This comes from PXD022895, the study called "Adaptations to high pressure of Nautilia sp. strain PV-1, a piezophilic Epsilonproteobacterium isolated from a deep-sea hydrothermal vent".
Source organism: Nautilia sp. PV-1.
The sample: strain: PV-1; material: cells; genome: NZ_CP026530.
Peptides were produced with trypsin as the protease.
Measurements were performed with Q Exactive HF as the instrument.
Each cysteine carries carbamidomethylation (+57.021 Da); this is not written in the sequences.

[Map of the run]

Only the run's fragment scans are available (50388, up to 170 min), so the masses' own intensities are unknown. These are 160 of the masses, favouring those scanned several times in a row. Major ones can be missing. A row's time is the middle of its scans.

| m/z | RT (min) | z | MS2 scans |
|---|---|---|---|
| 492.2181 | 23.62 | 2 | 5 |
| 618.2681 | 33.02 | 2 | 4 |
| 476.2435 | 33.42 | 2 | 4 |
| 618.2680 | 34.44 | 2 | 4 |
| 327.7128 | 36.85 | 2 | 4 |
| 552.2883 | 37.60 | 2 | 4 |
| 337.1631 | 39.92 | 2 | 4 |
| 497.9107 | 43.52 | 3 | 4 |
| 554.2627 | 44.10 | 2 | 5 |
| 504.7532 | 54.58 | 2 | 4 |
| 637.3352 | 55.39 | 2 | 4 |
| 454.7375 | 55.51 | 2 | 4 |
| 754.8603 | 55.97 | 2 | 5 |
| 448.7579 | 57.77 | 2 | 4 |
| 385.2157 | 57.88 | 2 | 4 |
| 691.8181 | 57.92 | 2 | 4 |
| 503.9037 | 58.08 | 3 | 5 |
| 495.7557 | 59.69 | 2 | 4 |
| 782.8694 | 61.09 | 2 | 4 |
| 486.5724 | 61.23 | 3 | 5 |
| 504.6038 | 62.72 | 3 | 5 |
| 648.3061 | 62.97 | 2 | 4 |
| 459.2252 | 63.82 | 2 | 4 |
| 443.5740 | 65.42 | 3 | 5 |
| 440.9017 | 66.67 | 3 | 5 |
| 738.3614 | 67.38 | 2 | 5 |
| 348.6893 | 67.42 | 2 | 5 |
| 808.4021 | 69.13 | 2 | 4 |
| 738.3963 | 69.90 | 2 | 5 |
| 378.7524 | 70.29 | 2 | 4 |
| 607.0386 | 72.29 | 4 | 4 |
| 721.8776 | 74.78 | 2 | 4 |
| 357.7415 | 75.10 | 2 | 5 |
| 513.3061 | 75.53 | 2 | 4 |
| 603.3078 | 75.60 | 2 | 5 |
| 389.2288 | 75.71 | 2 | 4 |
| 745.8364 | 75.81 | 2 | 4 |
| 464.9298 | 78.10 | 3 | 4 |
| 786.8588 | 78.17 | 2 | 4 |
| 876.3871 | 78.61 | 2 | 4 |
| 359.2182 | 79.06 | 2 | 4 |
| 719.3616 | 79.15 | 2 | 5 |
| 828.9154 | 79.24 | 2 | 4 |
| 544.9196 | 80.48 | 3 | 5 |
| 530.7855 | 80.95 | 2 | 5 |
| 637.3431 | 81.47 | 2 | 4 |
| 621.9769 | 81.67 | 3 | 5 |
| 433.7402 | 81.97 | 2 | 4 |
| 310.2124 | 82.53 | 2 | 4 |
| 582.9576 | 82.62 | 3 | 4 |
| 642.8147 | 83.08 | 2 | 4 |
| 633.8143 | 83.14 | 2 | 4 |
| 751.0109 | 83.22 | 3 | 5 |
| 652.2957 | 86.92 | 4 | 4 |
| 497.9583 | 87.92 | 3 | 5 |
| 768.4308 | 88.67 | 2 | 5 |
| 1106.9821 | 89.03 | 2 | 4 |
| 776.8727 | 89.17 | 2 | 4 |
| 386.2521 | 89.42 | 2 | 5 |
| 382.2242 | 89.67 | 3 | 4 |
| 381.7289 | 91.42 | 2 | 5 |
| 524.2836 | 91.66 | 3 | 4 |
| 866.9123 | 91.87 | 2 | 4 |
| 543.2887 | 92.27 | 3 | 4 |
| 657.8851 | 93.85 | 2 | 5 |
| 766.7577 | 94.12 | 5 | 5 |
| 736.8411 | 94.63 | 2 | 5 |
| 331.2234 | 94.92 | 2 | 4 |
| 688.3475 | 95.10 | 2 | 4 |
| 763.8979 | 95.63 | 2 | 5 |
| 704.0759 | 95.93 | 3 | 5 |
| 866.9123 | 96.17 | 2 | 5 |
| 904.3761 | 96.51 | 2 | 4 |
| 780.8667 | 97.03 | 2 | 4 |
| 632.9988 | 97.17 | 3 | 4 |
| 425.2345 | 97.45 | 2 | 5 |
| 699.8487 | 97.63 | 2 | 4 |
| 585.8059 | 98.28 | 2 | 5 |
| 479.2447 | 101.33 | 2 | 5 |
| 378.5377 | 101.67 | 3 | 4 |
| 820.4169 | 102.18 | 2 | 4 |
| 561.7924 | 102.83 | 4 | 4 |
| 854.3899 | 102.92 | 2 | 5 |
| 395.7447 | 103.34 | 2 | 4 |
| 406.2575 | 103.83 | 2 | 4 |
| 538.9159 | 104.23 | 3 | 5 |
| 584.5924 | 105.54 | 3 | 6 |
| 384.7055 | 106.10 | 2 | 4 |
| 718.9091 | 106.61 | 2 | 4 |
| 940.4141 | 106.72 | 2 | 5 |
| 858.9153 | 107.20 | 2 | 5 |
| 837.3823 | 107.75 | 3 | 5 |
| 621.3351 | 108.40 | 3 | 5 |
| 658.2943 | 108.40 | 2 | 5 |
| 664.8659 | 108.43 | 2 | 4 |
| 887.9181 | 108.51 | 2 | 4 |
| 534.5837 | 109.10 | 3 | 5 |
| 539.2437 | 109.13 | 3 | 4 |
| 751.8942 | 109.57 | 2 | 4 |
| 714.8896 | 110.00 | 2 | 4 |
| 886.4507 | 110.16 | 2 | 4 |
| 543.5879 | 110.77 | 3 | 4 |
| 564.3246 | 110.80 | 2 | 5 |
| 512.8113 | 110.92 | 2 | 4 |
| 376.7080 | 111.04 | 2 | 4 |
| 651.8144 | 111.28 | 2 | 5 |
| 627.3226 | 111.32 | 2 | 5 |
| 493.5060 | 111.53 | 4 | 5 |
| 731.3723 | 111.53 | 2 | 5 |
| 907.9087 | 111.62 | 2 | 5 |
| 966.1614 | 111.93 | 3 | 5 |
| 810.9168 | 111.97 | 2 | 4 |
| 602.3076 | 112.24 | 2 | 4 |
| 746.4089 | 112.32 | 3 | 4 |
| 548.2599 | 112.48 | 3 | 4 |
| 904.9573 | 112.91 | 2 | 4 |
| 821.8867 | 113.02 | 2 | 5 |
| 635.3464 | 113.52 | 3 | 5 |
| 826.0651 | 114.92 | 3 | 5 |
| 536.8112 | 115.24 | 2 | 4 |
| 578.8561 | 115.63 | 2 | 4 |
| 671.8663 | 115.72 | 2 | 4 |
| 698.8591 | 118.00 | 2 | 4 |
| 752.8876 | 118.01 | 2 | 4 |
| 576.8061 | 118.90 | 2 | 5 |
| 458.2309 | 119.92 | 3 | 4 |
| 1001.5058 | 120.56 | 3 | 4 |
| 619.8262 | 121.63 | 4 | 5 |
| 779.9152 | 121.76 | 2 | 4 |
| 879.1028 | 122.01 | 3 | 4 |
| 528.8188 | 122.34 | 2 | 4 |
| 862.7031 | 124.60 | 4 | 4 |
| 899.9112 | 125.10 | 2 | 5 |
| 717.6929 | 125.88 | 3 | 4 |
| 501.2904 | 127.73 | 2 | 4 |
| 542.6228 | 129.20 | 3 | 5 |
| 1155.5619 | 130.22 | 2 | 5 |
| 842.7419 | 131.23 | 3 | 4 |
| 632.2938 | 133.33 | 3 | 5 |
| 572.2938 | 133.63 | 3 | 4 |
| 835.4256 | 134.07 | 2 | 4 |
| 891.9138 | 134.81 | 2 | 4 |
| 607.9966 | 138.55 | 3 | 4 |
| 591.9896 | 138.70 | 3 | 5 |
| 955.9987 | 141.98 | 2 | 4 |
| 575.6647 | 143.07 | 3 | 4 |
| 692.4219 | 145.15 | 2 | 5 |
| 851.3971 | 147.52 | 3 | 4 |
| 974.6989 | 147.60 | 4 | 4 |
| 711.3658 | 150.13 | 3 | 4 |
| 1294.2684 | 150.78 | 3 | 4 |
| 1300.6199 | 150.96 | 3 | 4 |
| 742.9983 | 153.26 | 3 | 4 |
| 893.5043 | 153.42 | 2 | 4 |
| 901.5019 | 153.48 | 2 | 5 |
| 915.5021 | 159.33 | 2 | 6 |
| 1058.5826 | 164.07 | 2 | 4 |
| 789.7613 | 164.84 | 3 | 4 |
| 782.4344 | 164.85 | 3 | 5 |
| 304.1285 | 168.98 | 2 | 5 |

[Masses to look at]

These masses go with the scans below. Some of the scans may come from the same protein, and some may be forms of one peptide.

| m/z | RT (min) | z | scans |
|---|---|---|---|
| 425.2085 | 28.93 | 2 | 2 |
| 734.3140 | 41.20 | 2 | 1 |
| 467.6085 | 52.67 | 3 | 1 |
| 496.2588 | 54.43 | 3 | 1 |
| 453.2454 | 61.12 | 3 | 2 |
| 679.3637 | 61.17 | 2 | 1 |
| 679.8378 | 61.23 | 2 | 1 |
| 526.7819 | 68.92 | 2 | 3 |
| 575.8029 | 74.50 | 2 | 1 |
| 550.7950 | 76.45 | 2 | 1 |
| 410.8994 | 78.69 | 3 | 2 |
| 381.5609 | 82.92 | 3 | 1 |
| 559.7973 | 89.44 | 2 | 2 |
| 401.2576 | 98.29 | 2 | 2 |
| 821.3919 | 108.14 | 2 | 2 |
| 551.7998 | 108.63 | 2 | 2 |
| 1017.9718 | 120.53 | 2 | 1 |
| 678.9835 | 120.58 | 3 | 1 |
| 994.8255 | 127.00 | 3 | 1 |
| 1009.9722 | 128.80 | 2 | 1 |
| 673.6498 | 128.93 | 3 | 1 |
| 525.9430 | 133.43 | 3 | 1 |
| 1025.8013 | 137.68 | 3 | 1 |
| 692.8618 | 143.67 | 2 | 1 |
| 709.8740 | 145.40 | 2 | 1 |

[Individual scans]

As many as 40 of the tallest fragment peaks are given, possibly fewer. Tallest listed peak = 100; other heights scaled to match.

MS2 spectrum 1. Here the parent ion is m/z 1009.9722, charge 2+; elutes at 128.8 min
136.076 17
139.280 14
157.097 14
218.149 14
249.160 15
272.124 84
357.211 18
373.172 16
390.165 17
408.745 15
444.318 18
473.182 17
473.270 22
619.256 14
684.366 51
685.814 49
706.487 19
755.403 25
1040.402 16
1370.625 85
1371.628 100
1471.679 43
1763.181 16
Fragment assignments:
136.076 → immonium Y
157.097 → b2
218.149 → y2
272.124 → b3
444.318 → y4
473.182 → internal-TPCN
685.814 → y11++
1370.625 → y11
1371.628 → y11 iso1
1471.679 → y12
ID: GVDLYTPCNTCYMIIAK
Match probability: 0.90
Close rivals: none

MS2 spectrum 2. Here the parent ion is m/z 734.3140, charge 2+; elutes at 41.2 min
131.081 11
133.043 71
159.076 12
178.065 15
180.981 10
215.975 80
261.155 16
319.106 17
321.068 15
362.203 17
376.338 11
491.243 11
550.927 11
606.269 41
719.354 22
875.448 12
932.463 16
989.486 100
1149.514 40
Fragment assignments:
131.081 → a2
133.043 → immonium C(cam)
159.076 → b2
261.155 → y2
319.106 → b3
321.068 → internal-CC
362.203 → y3
491.243 → y4
606.269 → y5
719.354 → y6
875.448 → y8
932.463 → y9
989.486 → y10
1149.514 → y11
ID: SACCGGGVIDETNK
Match probability: 0.99
Close rivals: none

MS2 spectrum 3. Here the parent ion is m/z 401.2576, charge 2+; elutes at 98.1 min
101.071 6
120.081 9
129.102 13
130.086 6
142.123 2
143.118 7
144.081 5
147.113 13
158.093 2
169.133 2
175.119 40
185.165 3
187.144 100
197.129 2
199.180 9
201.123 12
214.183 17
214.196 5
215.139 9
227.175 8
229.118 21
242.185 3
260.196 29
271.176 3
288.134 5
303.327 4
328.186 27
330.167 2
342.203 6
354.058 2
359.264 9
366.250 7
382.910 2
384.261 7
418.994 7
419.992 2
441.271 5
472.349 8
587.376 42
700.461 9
Fragment assignments:
129.102 → y1-H2O
130.086 → y1-NH3
147.113 → y1
187.144 → a2
197.129 → b2-H2O
201.123 → internal-LD-CO
215.139 → b2
229.118 → internal-LD
242.185 → y2-H2O
260.196 → y2
328.186 → internal-DLV
330.167 → b3
342.203 → internal-LDL
359.264 → y3
441.271 → internal-LDLV
472.349 → y4
587.376 → y5
700.461 → y6
ID: TLDLVLK
Match probability: 0.99
Close rivals: none

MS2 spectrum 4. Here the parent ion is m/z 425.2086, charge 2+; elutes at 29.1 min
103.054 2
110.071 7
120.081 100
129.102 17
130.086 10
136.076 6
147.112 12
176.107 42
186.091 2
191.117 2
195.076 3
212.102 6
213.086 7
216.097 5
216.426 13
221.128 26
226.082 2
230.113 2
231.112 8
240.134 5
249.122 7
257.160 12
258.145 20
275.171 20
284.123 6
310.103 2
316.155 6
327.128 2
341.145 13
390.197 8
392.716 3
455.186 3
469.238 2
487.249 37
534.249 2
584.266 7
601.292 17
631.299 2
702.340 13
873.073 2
Fragment assignments:
120.081 → immonium F
129.102 → y1-H2O
130.086 → y1-NH3
147.112 → y1
212.102 → internal-NP
213.086 → internal-PD
216.097 → internal-TN
221.128 → a2
231.112 → b2-H2O
249.122 → b2
257.160 → y2-H2O
258.145 → y2-NH3
275.171 → y2
327.128 → internal-NPD
341.145 → internal-PDQ
390.197 → y3
455.186 → internal-NPDQ
469.238 → y4-H2O
487.249 → y4
584.266 → y5-NH3
601.292 → y5
702.340 → y6
ID: FTNPDQK
Match probability: 0.99
Close rivals: none

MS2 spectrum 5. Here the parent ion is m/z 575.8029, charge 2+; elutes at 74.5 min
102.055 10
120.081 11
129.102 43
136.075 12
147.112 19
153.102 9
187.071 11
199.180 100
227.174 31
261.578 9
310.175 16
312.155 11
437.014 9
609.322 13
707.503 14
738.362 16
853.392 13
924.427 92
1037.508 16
Fragment assignments:
102.055 → immonium E
129.102 → y1-H2O
136.075 → immonium Y
147.112 → y1
187.071 → internal-AD
199.180 → a2
227.174 → b2
310.175 → y2
609.322 → y5
738.362 → y6
853.392 → y7
924.427 → y8
1037.508 → y9
ID: ILADEGLEYK
Match probability: 0.99
Close rivals: none

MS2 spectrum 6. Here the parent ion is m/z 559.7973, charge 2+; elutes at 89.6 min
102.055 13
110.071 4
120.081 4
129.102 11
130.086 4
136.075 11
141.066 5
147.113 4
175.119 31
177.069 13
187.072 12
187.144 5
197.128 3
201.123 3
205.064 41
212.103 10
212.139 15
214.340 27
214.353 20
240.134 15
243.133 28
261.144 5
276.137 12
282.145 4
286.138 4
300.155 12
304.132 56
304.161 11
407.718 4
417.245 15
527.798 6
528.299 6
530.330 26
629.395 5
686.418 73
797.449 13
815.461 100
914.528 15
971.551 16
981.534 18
Fragment assignments:
102.055 → immonium E
141.066 → b2-CH4SO
175.119 → y1
177.069 → a2
187.072 → internal-EG
205.064 → b2
240.134 → b3-CH4SO
243.133 → internal-LE
276.137 → a3
286.138 → internal-GVE
304.132 → b3
304.161 → y2
417.245 → y3
527.798 → parent-CH4SO++
528.299 → parent-CH4SO++ iso1
530.330 → y4
629.395 → y5
686.418 → y6
797.449 → y7-H2O
815.461 → y7
914.528 → y8
971.551 → y9
ID: M[Oxidation]GVEGVLLER
Match probability: 0.99
Close rivals: none

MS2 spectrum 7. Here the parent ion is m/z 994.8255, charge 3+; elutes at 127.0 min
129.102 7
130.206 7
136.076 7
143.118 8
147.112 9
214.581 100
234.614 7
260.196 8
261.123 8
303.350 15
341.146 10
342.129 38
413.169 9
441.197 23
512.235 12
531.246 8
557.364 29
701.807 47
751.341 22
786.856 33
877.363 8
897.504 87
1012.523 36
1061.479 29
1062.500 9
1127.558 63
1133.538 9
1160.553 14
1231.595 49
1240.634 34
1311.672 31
Fragment assignments:
129.102 → y1-H2O
136.076 → immonium Y
143.118 → a2
147.112 → y1
260.196 → y2
261.123 → internal-PY
341.146 → internal-PEN
342.129 → internal-PDE
413.169 → internal-APDE
441.197 → internal-PDEV
512.235 → internal-PDEVA
557.364 → y5
786.856 → b14++
897.504 → y8
1012.523 → y9
1127.558 → y10
1160.553 → b10
1231.595 → b11
1240.634 → y11
1311.672 → y12
ID: VAPYYGCHVLAPDEVALDDPENPTVLK
Match probability: 0.85
Close rivals: none

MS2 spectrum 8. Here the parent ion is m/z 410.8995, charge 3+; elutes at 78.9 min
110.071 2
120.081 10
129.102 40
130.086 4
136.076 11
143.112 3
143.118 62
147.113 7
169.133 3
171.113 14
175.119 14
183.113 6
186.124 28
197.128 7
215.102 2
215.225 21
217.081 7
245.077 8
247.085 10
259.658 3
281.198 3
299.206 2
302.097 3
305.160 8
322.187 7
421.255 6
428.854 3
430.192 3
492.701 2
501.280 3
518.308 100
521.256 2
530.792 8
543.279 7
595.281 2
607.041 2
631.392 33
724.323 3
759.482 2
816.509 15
Fragment assignments:
120.081 → immonium F
143.118 → a2
169.133 → internal-PV-CO
171.113 → b2
175.119 → y1
186.124 → internal-GK
197.128 → internal-PV
215.102 → internal-VD
217.081 → internal-DE-CO
245.077 → internal-DE
259.658 → y4++
299.206 → internal-GKI
302.097 → internal-DEG
305.160 → y2-NH3
322.187 → y2
421.255 → y3
430.192 → internal-DEGK
501.280 → y4-NH3
518.308 → y4
530.792 → y9++
631.392 → y5
759.482 → y6
816.509 → y7
ID: AVDEGKIPVFR
Match probability: 0.99
Close rivals: none

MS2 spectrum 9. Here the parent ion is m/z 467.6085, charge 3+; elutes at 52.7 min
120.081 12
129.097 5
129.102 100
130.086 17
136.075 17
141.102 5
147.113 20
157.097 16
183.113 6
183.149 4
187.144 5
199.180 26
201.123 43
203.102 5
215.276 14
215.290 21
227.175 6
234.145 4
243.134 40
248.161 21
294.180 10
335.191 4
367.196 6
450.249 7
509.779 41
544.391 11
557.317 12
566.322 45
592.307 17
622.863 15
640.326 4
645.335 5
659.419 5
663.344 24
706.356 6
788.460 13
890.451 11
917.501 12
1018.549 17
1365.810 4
Fragment assignments:
129.102 → a2
130.086 → y1-NH3
147.113 → y1
157.097 → b2
183.113 → internal-LS-H2O
199.180 → internal-IL-CO
201.123 → internal-LS
227.175 → internal-IL
509.779 → y8++
544.391 → y4
557.317 → y9-H2O++
566.322 → y9++
622.863 → y10++
659.419 → y5
788.460 → y6
1018.549 → y8
ID: GVILSE[Methyl]EDKIRK
Match probability: 0.65
Close rivals: none

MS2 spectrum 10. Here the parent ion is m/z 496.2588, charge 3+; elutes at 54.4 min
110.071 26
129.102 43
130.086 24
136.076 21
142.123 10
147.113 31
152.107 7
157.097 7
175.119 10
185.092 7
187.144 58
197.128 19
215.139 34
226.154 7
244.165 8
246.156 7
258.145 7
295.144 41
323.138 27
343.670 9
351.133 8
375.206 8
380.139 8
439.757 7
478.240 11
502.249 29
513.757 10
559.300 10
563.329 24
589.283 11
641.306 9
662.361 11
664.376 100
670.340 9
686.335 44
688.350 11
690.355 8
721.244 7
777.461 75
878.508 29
Fragment assignments:
129.102 → y1-H2O
130.086 → y1-NH3
147.113 → y1
258.145 → y2-H2O
295.144 → y5++
343.670 → y6++
502.249 → y4
589.283 → y5
670.340 → b6-H2O
686.335 → y6
688.350 → b6
ID: KIDETTLPSPEEK
Match probability: 0.90
Close rivals: none

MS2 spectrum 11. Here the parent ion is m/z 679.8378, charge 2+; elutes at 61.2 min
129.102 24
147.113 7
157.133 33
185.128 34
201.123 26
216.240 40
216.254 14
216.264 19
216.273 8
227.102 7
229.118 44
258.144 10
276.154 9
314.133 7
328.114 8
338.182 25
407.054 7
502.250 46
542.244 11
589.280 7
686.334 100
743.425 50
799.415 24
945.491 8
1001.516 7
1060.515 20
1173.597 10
Compared with scan 10, this peptide measures about 128.09 Da lighter. The peaks in common include that scan's y1, y4, y5 and y6.
Fragment assignments:
129.102 → y1-H2O
147.113 → y1
201.123 → a2
227.102 → internal-PE
229.118 → b2
258.144 → y2-H2O
276.154 → y2
314.133 → internal-SPE
502.250 → y4
542.244 → b5-H2O
589.280 → y5
686.334 → y6
799.415 → y7
1001.516 → y9
ID: IDETTLPSPEEK
Match probability: 0.99
Close rivals: none

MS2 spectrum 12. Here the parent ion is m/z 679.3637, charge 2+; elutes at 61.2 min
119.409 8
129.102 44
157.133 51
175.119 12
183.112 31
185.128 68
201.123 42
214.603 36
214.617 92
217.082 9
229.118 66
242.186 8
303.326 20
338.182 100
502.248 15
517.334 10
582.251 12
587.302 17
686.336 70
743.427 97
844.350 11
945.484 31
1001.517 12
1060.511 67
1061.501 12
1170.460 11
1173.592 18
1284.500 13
Fragment assignments:
129.102 → y1-H2O
157.133 → a2
185.128 → b2
517.334 → y4
587.302 → y10++
743.427 → y6
945.484 → y8
1060.511 → y9
1173.592 → y10
ID: LALDSDPELKEK
Match probability: 0.90
Close rivals: none

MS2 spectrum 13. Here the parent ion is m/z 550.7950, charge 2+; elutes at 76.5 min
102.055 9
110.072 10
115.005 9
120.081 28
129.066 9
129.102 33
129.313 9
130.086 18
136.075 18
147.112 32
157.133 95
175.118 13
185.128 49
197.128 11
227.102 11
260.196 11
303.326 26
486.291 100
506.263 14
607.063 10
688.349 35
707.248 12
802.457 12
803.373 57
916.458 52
Compared with scan 12, the neutral mass is about 257.14 Da lighter. The peaks in common include that scan's b2. Shifted by that mass: that scan's y4 to 260.196 (y2 here), y6 to 486.291 (y4 here), y8 to 688.349 (y6 here), y9 to 803.373 (y7 here), y10 to 916.458 (y8 here).
Fragment assignments:
102.055 → immonium E
129.102 → y1-H2O
130.086 → y1-NH3
147.112 → y1
157.133 → a2
185.128 → b2
227.102 → internal-PE
260.196 → y2
486.291 → y4
688.349 → y6
803.373 → y7
916.458 → y8
ID: LALDSDPELK
Match probability: 0.99
Close rivals: none

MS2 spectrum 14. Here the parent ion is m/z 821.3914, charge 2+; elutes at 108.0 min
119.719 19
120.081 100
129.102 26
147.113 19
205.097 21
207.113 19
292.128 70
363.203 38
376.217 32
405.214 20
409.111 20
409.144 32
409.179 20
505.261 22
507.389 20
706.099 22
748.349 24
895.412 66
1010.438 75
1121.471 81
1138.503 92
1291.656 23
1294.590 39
Fragment assignments:
120.081 → immonium F
129.102 → y1-H2O
147.113 → y1
205.097 → internal-FG
292.128 → internal-SFG
376.217 → y3
405.214 → b4
505.261 → y4
748.349 → y6
895.412 → y7
1010.438 → y8
1121.471 → y9-NH3
1138.503 → y9
1294.590 → y11
ID: ISFGVQDFNEETQK
Match probability: 0.99
Close rivals: none

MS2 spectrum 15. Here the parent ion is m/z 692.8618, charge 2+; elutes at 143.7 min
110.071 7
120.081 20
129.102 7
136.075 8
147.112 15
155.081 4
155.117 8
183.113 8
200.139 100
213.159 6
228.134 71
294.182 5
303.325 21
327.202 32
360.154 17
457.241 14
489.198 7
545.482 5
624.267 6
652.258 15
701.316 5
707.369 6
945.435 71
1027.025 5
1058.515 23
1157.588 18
Fragment assignments:
120.081 → immonium F
129.102 → y1-H2O
136.075 → immonium Y
147.112 → y1
200.139 → a2
213.159 → internal-IV
228.134 → b2
294.182 → y2
327.202 → b3
360.154 → internal-PFD
457.241 → y3
489.198 → internal-PFDE
652.258 → internal-PFDEY
701.316 → y5
945.435 → y7
1058.515 → y8
1157.588 → y9
ID: NIVLPFDEYFK
Match probability: 0.99
Close rivals: none

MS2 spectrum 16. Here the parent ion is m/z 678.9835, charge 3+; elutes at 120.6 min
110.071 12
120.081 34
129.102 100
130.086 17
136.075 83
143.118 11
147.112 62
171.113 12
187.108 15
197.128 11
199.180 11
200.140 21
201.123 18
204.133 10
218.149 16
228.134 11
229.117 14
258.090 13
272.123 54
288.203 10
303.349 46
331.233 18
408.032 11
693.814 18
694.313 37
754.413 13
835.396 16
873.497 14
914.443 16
Compared with scan 1, this peptide measures about 16.00 Da heavier. Recurring here: that scan's b3 and y2. Shifted by that mass, divided by the ion's charge: scan 1's y11++ to 693.814.
Fragment assignments:
129.102 → a2
130.086 → y1-NH3
136.075 → immonium Y
147.112 → y1
200.140 → y2-H2O
201.123 → y2-NH3
218.149 → y2
229.117 → internal-DL
258.090 → internal-PC
272.123 → b3
331.233 → y3
693.814 → y11++
754.413 → y6
914.443 → y7
ID: GVDLYTPCNTCYM[Oxidation]IIAK
Match probability: 0.90
Close rivals: none

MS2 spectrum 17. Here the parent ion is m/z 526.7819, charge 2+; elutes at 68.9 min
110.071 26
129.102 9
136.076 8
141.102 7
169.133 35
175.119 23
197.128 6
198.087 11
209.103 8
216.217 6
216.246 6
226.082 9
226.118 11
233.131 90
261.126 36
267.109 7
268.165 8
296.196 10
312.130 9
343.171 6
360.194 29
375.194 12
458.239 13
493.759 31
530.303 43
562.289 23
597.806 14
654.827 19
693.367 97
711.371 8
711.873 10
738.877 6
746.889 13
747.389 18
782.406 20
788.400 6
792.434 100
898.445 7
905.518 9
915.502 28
Fragment assignments:
136.076 → immonium Y
175.119 → y1
197.128 → b2-CH4SO
233.131 → a2
261.126 → b2
296.196 → b3-CH4SO
343.171 → y3-NH3
360.194 → b3
530.303 → y5
693.367 → b6
792.434 → y7
905.518 → y8
ID: M[Oxidation]IVYGLNAR
Match probability: 0.99
Close rivals: none

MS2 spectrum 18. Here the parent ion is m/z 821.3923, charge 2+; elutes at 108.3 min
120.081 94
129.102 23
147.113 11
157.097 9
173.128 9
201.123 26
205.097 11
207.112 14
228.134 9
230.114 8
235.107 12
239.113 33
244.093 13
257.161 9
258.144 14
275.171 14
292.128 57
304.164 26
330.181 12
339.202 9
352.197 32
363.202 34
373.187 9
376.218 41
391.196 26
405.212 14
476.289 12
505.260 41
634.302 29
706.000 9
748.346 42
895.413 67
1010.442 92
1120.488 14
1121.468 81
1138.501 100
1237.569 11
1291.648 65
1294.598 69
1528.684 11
Same precursor as scan 14 and at about the same time. The peaks in common include scan 14's y1, y3, y4, y6, y7, y8, y9 and y11.
Fragment assignments:
120.081 → immonium F
129.102 → y1-H2O
147.113 → y1
157.097 → internal-GV
173.128 → a2
201.123 → b2
205.097 → internal-FG
207.112 → internal-SF-CO
228.134 → internal-VQ
230.114 → internal-TQ
235.107 → internal-SF
244.093 → internal-QD
257.161 → y2-H2O
258.144 → y2-NH3
275.171 → y2
292.128 → internal-SFG
304.164 → internal-FGV
330.181 → b3-H2O
376.218 → y3
391.196 → internal-SFGV
405.212 → b4
505.260 → y4
634.302 → y5
748.346 → y6
895.413 → y7
1010.442 → y8
1120.488 → b10-NH3
1121.468 → y9-NH3
1138.501 → y9
1237.569 → y10
1294.598 → y11
1528.684 → y13
ID: ISFGVQDFNEETQK
Match probability: 0.99
Close rivals: none

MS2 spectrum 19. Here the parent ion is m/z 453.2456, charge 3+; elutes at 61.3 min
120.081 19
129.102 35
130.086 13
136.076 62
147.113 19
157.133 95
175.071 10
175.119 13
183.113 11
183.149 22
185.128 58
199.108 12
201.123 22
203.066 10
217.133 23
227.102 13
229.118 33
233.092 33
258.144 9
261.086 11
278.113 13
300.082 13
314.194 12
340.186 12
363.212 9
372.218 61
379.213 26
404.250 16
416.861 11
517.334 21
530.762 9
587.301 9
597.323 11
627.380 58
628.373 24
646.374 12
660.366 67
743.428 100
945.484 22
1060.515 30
The same neutral mass as scan 12, in a different charge state and at about the same time. The peaks in common include that scan's b2, y4, y6, y8, y9 and y10++.
Fragment assignments:
129.102 → y1-H2O
130.086 → y1-NH3
147.113 → y1
157.133 → a2
175.071 → internal-DS-CO
185.128 → b2
199.108 → internal-PE-CO
201.123 → internal-LD-CO
203.066 → internal-DS
227.102 → internal-PE
229.118 → internal-LD
258.144 → y2-H2O
340.186 → internal-PEL
363.212 → y6-H2O++
372.218 → y6++
404.250 → y3
517.334 → y4
530.762 → y9++
587.301 → y10++
597.323 → internal-PELKE
646.374 → y5
743.428 → y6
945.484 → y8
1060.515 → y9
ID: LALDSDPELKEK
Match probability: 0.99
Close rivals: none

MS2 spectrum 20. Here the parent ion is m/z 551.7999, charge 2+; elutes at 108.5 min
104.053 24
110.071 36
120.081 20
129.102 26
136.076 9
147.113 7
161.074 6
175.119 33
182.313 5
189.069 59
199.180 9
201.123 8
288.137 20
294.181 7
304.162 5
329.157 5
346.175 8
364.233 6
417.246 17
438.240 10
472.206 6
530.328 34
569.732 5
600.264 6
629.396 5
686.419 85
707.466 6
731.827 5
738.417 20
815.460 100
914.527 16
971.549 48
Compared with scan 6, the neutral mass is about 15.99 Da lighter. Recurring here: that scan's y2, y3, y4, y5, y6, y7, y8 and y9. Moved by the same mass: that scan's b2 to 189.069, b3 to 288.137.
Fragment assignments:
104.053 → immonium M
161.074 → a2
175.119 → y1
189.069 → b2
288.137 → b3
304.162 → y2
417.246 → y3
530.328 → y4
629.396 → y5
686.419 → y6
815.460 → y7
914.527 → y8
971.549 → y9
ID: MGVEGVLLER
Match probability: 0.99
Close rivals: none

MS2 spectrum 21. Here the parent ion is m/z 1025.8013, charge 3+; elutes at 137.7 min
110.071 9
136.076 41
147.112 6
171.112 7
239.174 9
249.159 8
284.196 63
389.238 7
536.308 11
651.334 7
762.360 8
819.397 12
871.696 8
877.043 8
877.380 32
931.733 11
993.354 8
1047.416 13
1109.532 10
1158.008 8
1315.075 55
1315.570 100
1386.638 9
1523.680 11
Fragment assignments:
110.071 → immonium H
136.076 → immonium Y
147.112 → y1
171.112 → b2
284.196 → b3
389.238 → y3
536.308 → y4
651.334 → y5
762.360 → y12++
1109.532 → y9
1158.008 → y19++
1315.075 → y22++
1315.570 → y22++ iso1
1386.638 → y11
1523.680 → y12
ID: IGIYPGCCFQGADIHNYDITEDFLEK
Match probability: 0.90
Close rivals: none

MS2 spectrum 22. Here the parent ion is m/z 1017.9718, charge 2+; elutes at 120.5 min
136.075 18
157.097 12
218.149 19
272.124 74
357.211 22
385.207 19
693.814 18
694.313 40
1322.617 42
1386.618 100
Same neutral mass as scan 16, in a different charge state and at about the same time. Shared peaks include scan 16's b3, y2 and y11++.
Fragment assignments:
136.075 → immonium Y
157.097 → b2
218.149 → y2
272.124 → b3
357.211 → a4
385.207 → b4
693.814 → y11++
1322.617 → y11-CH4SO
1386.618 → y11
ID: GVDLYTPCNTCYM[Oxidation]IIAK
Match probability: 0.90
Close rivals: none

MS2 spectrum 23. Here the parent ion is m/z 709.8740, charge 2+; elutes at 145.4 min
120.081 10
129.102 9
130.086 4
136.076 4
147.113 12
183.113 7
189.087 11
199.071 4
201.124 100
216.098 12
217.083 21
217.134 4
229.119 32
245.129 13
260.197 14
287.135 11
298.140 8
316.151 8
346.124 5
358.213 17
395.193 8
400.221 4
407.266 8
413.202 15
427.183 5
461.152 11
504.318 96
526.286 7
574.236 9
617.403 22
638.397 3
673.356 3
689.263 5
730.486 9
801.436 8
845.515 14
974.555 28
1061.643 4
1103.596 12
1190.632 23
Fragment assignments:
120.081 → immonium F
129.102 → y1-H2O
130.086 → y1-NH3
147.113 → y1
189.087 → internal-SE-CO
199.071 → internal-SE-H2O
201.124 → a2
217.083 → internal-SE
217.134 → internal-PF-CO
229.119 → b2
245.129 → internal-PF
260.197 → y2
298.140 → b3-H2O
316.151 → b3
358.213 → internal-LPF
407.266 → y3
427.183 → b4-H2O
461.152 → internal-SEDE
504.318 → y4
617.403 → y5
689.263 → b6
730.486 → y6
974.555 → y8
1103.596 → y9
1190.632 → y10
ID: DLSEDEILPFLK
Match probability: 0.90
Close rivals: DLSEEDILPFLK (prob. 0.10)
The order of two neighbouring residues is in doubt.

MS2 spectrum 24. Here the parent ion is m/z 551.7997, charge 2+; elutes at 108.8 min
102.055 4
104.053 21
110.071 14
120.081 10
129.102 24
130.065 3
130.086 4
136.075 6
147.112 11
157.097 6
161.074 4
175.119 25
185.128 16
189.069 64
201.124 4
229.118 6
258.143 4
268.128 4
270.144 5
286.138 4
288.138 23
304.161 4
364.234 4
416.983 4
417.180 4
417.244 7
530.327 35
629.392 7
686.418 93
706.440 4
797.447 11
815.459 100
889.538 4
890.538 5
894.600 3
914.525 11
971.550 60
The same precursor as scan 20 and at about the same time. Recurring here: that scan's y2, y3, y4, y5, y6, y7, y8 and y9.
Fragment assignments:
102.055 → immonium E
104.053 → immonium M
129.102 → internal-GV-CO
157.097 → internal-GV
161.074 → a2
175.119 → y1
189.069 → b2
201.124 → internal-VE-CO
229.118 → internal-VE
268.128 → internal-GVE-H2O
286.138 → internal-GVE
288.138 → b3
304.161 → y2
417.180 → b4
417.244 → y3
530.327 → y4
629.392 → y5
686.418 → y6
797.447 → y7-H2O
815.459 → y7
914.525 → y8
971.550 → y9
ID: MGVEGVLLER
Match probability: 0.99
Close rivals: none

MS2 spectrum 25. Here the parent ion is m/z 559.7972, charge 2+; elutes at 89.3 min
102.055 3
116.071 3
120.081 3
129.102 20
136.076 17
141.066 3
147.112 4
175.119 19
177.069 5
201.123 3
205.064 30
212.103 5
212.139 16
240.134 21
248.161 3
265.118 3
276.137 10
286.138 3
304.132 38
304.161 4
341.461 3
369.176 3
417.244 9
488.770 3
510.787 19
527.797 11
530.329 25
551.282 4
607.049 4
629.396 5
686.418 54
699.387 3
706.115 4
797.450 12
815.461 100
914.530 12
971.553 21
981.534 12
The same precursor as scan 6 and at about the same time. Recurring here: that scan's y2, y3, y4, y5, y6, y7, y8 and y9.
Fragment assignments:
102.055 → immonium E
141.066 → b2-CH4SO
175.119 → y1
177.069 → a2
205.064 → b2
240.134 → b3-CH4SO
276.137 → a3
286.138 → internal-GVE
304.132 → b3
304.161 → y2
369.176 → b4-CH4SO
417.244 → y3
527.797 → parent-CH4SO++
530.329 → y4
551.282 → parent-NH3++
629.396 → y5
686.418 → y6
797.450 → y7-H2O
815.461 → y7
914.530 → y8
971.553 → y9
ID: M[Oxidation]GVEGVLLER
Match probability: 0.99
Close rivals: none

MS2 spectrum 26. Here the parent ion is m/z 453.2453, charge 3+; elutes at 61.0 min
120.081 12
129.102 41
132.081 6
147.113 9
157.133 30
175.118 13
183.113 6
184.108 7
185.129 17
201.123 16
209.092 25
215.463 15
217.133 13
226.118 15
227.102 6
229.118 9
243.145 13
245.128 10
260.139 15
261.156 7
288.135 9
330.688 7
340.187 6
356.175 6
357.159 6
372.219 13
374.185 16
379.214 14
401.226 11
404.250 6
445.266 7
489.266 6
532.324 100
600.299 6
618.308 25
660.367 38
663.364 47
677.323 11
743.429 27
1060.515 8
The same precursor as scan 19 and at about the same time. The peaks in common include scan 19's b2, y1, y3, y6, y6++ and y9.
Fragment assignments:
129.102 → y1-H2O
147.113 → y1
157.133 → a2
185.129 → b2
372.219 → y6++
404.250 → y3
743.429 → y6
1060.515 → y9
ID: LALDSDPELKEK
Match probability: 0.90
Close rivals: none

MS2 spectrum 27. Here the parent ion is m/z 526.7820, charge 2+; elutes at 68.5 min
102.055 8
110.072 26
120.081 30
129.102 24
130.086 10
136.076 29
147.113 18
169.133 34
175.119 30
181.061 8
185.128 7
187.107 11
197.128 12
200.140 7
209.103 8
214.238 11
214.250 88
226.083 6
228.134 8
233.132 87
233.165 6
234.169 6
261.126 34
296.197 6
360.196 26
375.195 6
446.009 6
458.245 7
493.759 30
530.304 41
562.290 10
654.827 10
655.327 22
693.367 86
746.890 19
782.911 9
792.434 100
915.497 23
Same precursor as scan 17 and at about the same time. The peaks in common include that scan's b2, b3, b6, y1, y5 and y7.
Fragment assignments:
136.076 → immonium Y
175.119 → y1
197.128 → b2-CH4SO
200.140 → internal-LN-CO
228.134 → internal-LN
233.132 → a2
261.126 → b2
296.197 → b3-CH4SO
360.196 → b3
530.304 → y5
693.367 → b6
792.434 → y7
ID: M[Oxidation]IVYGLNAR
Match probability: 0.99
Close rivals: none

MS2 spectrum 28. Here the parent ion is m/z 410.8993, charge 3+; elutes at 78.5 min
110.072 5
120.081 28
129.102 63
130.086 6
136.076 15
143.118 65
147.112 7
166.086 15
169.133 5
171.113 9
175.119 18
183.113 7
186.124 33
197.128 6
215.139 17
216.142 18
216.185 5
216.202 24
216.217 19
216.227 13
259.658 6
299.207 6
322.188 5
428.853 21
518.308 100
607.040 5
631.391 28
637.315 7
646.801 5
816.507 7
Same precursor as scan 8 and at about the same time. The peaks in common include scan 8's b2, y1, y2, y4, y4++, y5 and y7.
Fragment assignments:
120.081 → immonium F
143.118 → a2
169.133 → internal-PV-CO
171.113 → b2
175.119 → y1
186.124 → internal-GK
197.128 → internal-PV
259.658 → y4++
299.207 → internal-GKI
322.188 → y2
518.308 → y4
631.391 → y5
816.507 → y7
ID: AVDEGKIPVFR
Match probability: 0.99
Close rivals: none

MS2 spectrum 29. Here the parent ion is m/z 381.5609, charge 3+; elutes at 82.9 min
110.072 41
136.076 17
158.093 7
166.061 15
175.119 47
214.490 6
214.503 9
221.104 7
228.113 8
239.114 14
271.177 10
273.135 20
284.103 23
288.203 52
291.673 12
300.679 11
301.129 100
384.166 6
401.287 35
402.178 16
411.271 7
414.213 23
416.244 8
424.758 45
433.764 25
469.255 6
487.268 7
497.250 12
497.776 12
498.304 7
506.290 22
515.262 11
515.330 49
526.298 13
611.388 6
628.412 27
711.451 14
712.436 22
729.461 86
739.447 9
Fragment assignments:
110.072 → immonium H
136.076 → immonium Y
158.093 → y1-NH3
175.119 → y1
221.104 → internal-HT-H2O
239.114 → internal-HT
271.177 → y2-NH3
273.135 → internal-YH-CO
288.203 → y2
301.129 → internal-YH
384.166 → internal-YHT-H2O
401.287 → y3
402.178 → internal-YHT
414.213 → b3
424.758 → y7-H2O++
433.764 → y7++
487.268 → a4
497.250 → b4-H2O
498.304 → y4-NH3
506.290 → y8-H2O++
515.262 → b4
515.330 → y4
611.388 → y5-NH3
628.412 → y5
711.451 → y6-H2O
712.436 → y6-NH3
729.461 → y6
ID: IYHTLNLIR
Match probability: 0.99
Close rivals: none

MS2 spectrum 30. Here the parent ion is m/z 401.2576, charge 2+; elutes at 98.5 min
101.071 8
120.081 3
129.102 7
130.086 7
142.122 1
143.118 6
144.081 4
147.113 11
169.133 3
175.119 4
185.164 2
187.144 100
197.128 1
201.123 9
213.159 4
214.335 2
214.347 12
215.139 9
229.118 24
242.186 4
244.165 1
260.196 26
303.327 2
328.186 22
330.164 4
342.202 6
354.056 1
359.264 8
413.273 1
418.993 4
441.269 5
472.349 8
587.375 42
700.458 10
Same precursor as scan 3 and at about the same time. The peaks in common include that scan's b2, b3, y1, y2, y3, y4, y5 and y6.
Fragment assignments:
129.102 → y1-H2O
130.086 → y1-NH3
147.113 → y1
185.164 → internal-LV-CO
187.144 → a2
197.128 → b2-H2O
201.123 → internal-LD-CO
213.159 → internal-LV
215.139 → b2
229.118 → internal-LD
242.186 → y2-H2O
260.196 → y2
328.186 → internal-DLV
330.164 → b3
342.202 → internal-LDL
359.264 → y3
441.269 → internal-LDLV
472.349 → y4
587.375 → y5
700.458 → y6
ID: TLDLVLK
Match probability: 0.99
Close rivals: none

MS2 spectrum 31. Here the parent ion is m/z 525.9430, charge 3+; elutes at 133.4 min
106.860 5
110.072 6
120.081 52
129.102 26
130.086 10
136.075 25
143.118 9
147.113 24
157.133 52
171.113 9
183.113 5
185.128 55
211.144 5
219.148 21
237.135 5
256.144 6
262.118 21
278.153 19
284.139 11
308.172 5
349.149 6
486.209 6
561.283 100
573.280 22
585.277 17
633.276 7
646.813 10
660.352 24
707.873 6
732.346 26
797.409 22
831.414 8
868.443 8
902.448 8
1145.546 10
Fragment assignments:
110.072 → immonium H
120.081 → immonium F
129.102 → y1-H2O
130.086 → y1-NH3
136.075 → immonium Y
143.118 → internal-AV-CO
147.113 → y1
157.133 → a2
171.113 → internal-AV
185.128 → b2
237.135 → internal-HV
256.144 → internal-PW-CO
262.118 → internal-FN
278.153 → y2
284.139 → internal-PW
308.172 → internal-AHV
349.149 → internal-NYA
486.209 → internal-NYAH
561.283 → y4
573.280 → y9++
646.813 → y10++
660.352 → y5
797.409 → y6
868.443 → y7
1145.546 → y9
ID: LAVFNYAHVPWMK
Match probability: 0.99
Close rivals: none

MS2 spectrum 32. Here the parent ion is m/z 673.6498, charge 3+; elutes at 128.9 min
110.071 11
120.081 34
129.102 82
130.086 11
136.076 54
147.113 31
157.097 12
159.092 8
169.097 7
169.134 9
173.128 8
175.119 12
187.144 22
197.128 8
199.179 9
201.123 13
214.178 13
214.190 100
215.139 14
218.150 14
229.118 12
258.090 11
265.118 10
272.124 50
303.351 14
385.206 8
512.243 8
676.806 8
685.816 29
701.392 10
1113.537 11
The same neutral mass as scan 1, in a different charge state and at about the same time. Recurring here: that scan's b2, b3, y2 and y11++.
Fragment assignments:
129.102 → a2
130.086 → y1-NH3
136.076 → immonium Y
147.113 → y1
157.097 → b2
201.123 → y2-NH3
218.150 → y2
229.118 → internal-DL
258.090 → internal-PC
265.118 → internal-YT
272.124 → b3
385.206 → b4
676.806 → y11-H2O++
685.816 → y11++
1113.537 → y9
ID: GVDLYTPCNTCYMIIAK
Match probability: 0.90
Close rivals: none

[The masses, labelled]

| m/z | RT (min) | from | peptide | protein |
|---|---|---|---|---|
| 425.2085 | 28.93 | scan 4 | FTNPDQK | CoB--CoM heterodisulfide reductase subunit B (B9LA62) |
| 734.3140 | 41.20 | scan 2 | SACCGGGVIDETNK | CoB--CoM heterodisulfide reductase subunit B (B9LA62) |
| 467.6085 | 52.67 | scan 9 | GVILSE[Methyl]EDKIRK (uncertain) | hemN, if the peptide is right |
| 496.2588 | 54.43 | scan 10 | KIDETTLPSPEEK | hemN |
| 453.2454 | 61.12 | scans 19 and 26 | LALDSDPELKEK | CoB--CoM heterodisulfide reductase subunit B (B9LA62) |
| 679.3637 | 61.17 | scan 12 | LALDSDPELKEK | CoB--CoM heterodisulfide reductase subunit B (B9LA62) |
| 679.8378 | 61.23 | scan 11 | IDETTLPSPEEK | hemN |
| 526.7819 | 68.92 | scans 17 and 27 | M[Oxidation]IVYGLNAR | CoB--CoM heterodisulfide reductase subunit B (B9LA62) |
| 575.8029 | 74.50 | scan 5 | ILADEGLEYK | CoB--CoM heterodisulfide reductase subunit B (B9LA62) |
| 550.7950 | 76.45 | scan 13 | LALDSDPELK | CoB--CoM heterodisulfide reductase subunit B (B9LA62) |
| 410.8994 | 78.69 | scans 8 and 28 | AVDEGKIPVFR | hemN |
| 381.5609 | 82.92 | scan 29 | IYHTLNLIR | CoB--CoM heterodisulfide reductase subunit B (B9LA62) |
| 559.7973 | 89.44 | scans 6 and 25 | M[Oxidation]GVEGVLLER | CoB--CoM heterodisulfide reductase subunit B (B9LA62) |
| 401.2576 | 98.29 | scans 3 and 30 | TLDLVLK | hemN |
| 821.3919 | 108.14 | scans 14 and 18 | ISFGVQDFNEETQK | hemN |
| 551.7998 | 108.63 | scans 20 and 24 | MGVEGVLLER | CoB--CoM heterodisulfide reductase subunit B (B9LA62) |
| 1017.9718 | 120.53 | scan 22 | GVDLYTPCNTCYM[Oxidation]IIAK | CoB--CoM heterodisulfide reductase subunit B (B9LA62) |
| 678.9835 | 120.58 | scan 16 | GVDLYTPCNTCYM[Oxidation]IIAK | CoB--CoM heterodisulfide reductase subunit B (B9LA62) |
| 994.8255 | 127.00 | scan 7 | VAPYYGCHVLAPDEVALDDPENPTVLK | CoB--CoM heterodisulfide reductase subunit B (B9LA62) |
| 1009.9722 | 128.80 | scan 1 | GVDLYTPCNTCYMIIAK | CoB--CoM heterodisulfide reductase subunit B (B9LA62) |
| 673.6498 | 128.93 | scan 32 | GVDLYTPCNTCYMIIAK | CoB--CoM heterodisulfide reductase subunit B (B9LA62) |
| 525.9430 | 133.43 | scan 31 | LAVFNYAHVPWMK | hemN |
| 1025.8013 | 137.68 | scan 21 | IGIYPGCCFQGADIHNYDITEDFLEK | CoB--CoM heterodisulfide reductase subunit B (B9LA62) |
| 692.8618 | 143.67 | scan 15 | NIVLPFDEYFK | hemN |
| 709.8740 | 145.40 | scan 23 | DLSEDEILPFLK | hemN |

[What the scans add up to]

- Scans 1, 2, 4, 5, 6, 7, 12, 13, 16, 17, 19, 20, 21, 22, 24, 25, 26, 27, 29 and 32: 11 peptides of CoB--CoM heterodisulfide reductase subunit B (NAMH_1123, B9LA62, Nautilia profundicola). These scans cover residues 4-62, 71-87, 90-101, 105-114, 119-127, 148-174 and 201-207 of its 276 residues.
- Scans 3, 8, 10, 11, 14, 15, 18, 23, 28, 30 and 31: 8 peptides of Coproporphyrinogen-III oxidase (hemN, B9L8M4, Nautilia profundicola). These scans cover residues 32-43, 164-177, 222-228, 234-246, 251-263, 346-356 and 432-442 of its 454 residues. Scan 9 may belong here too.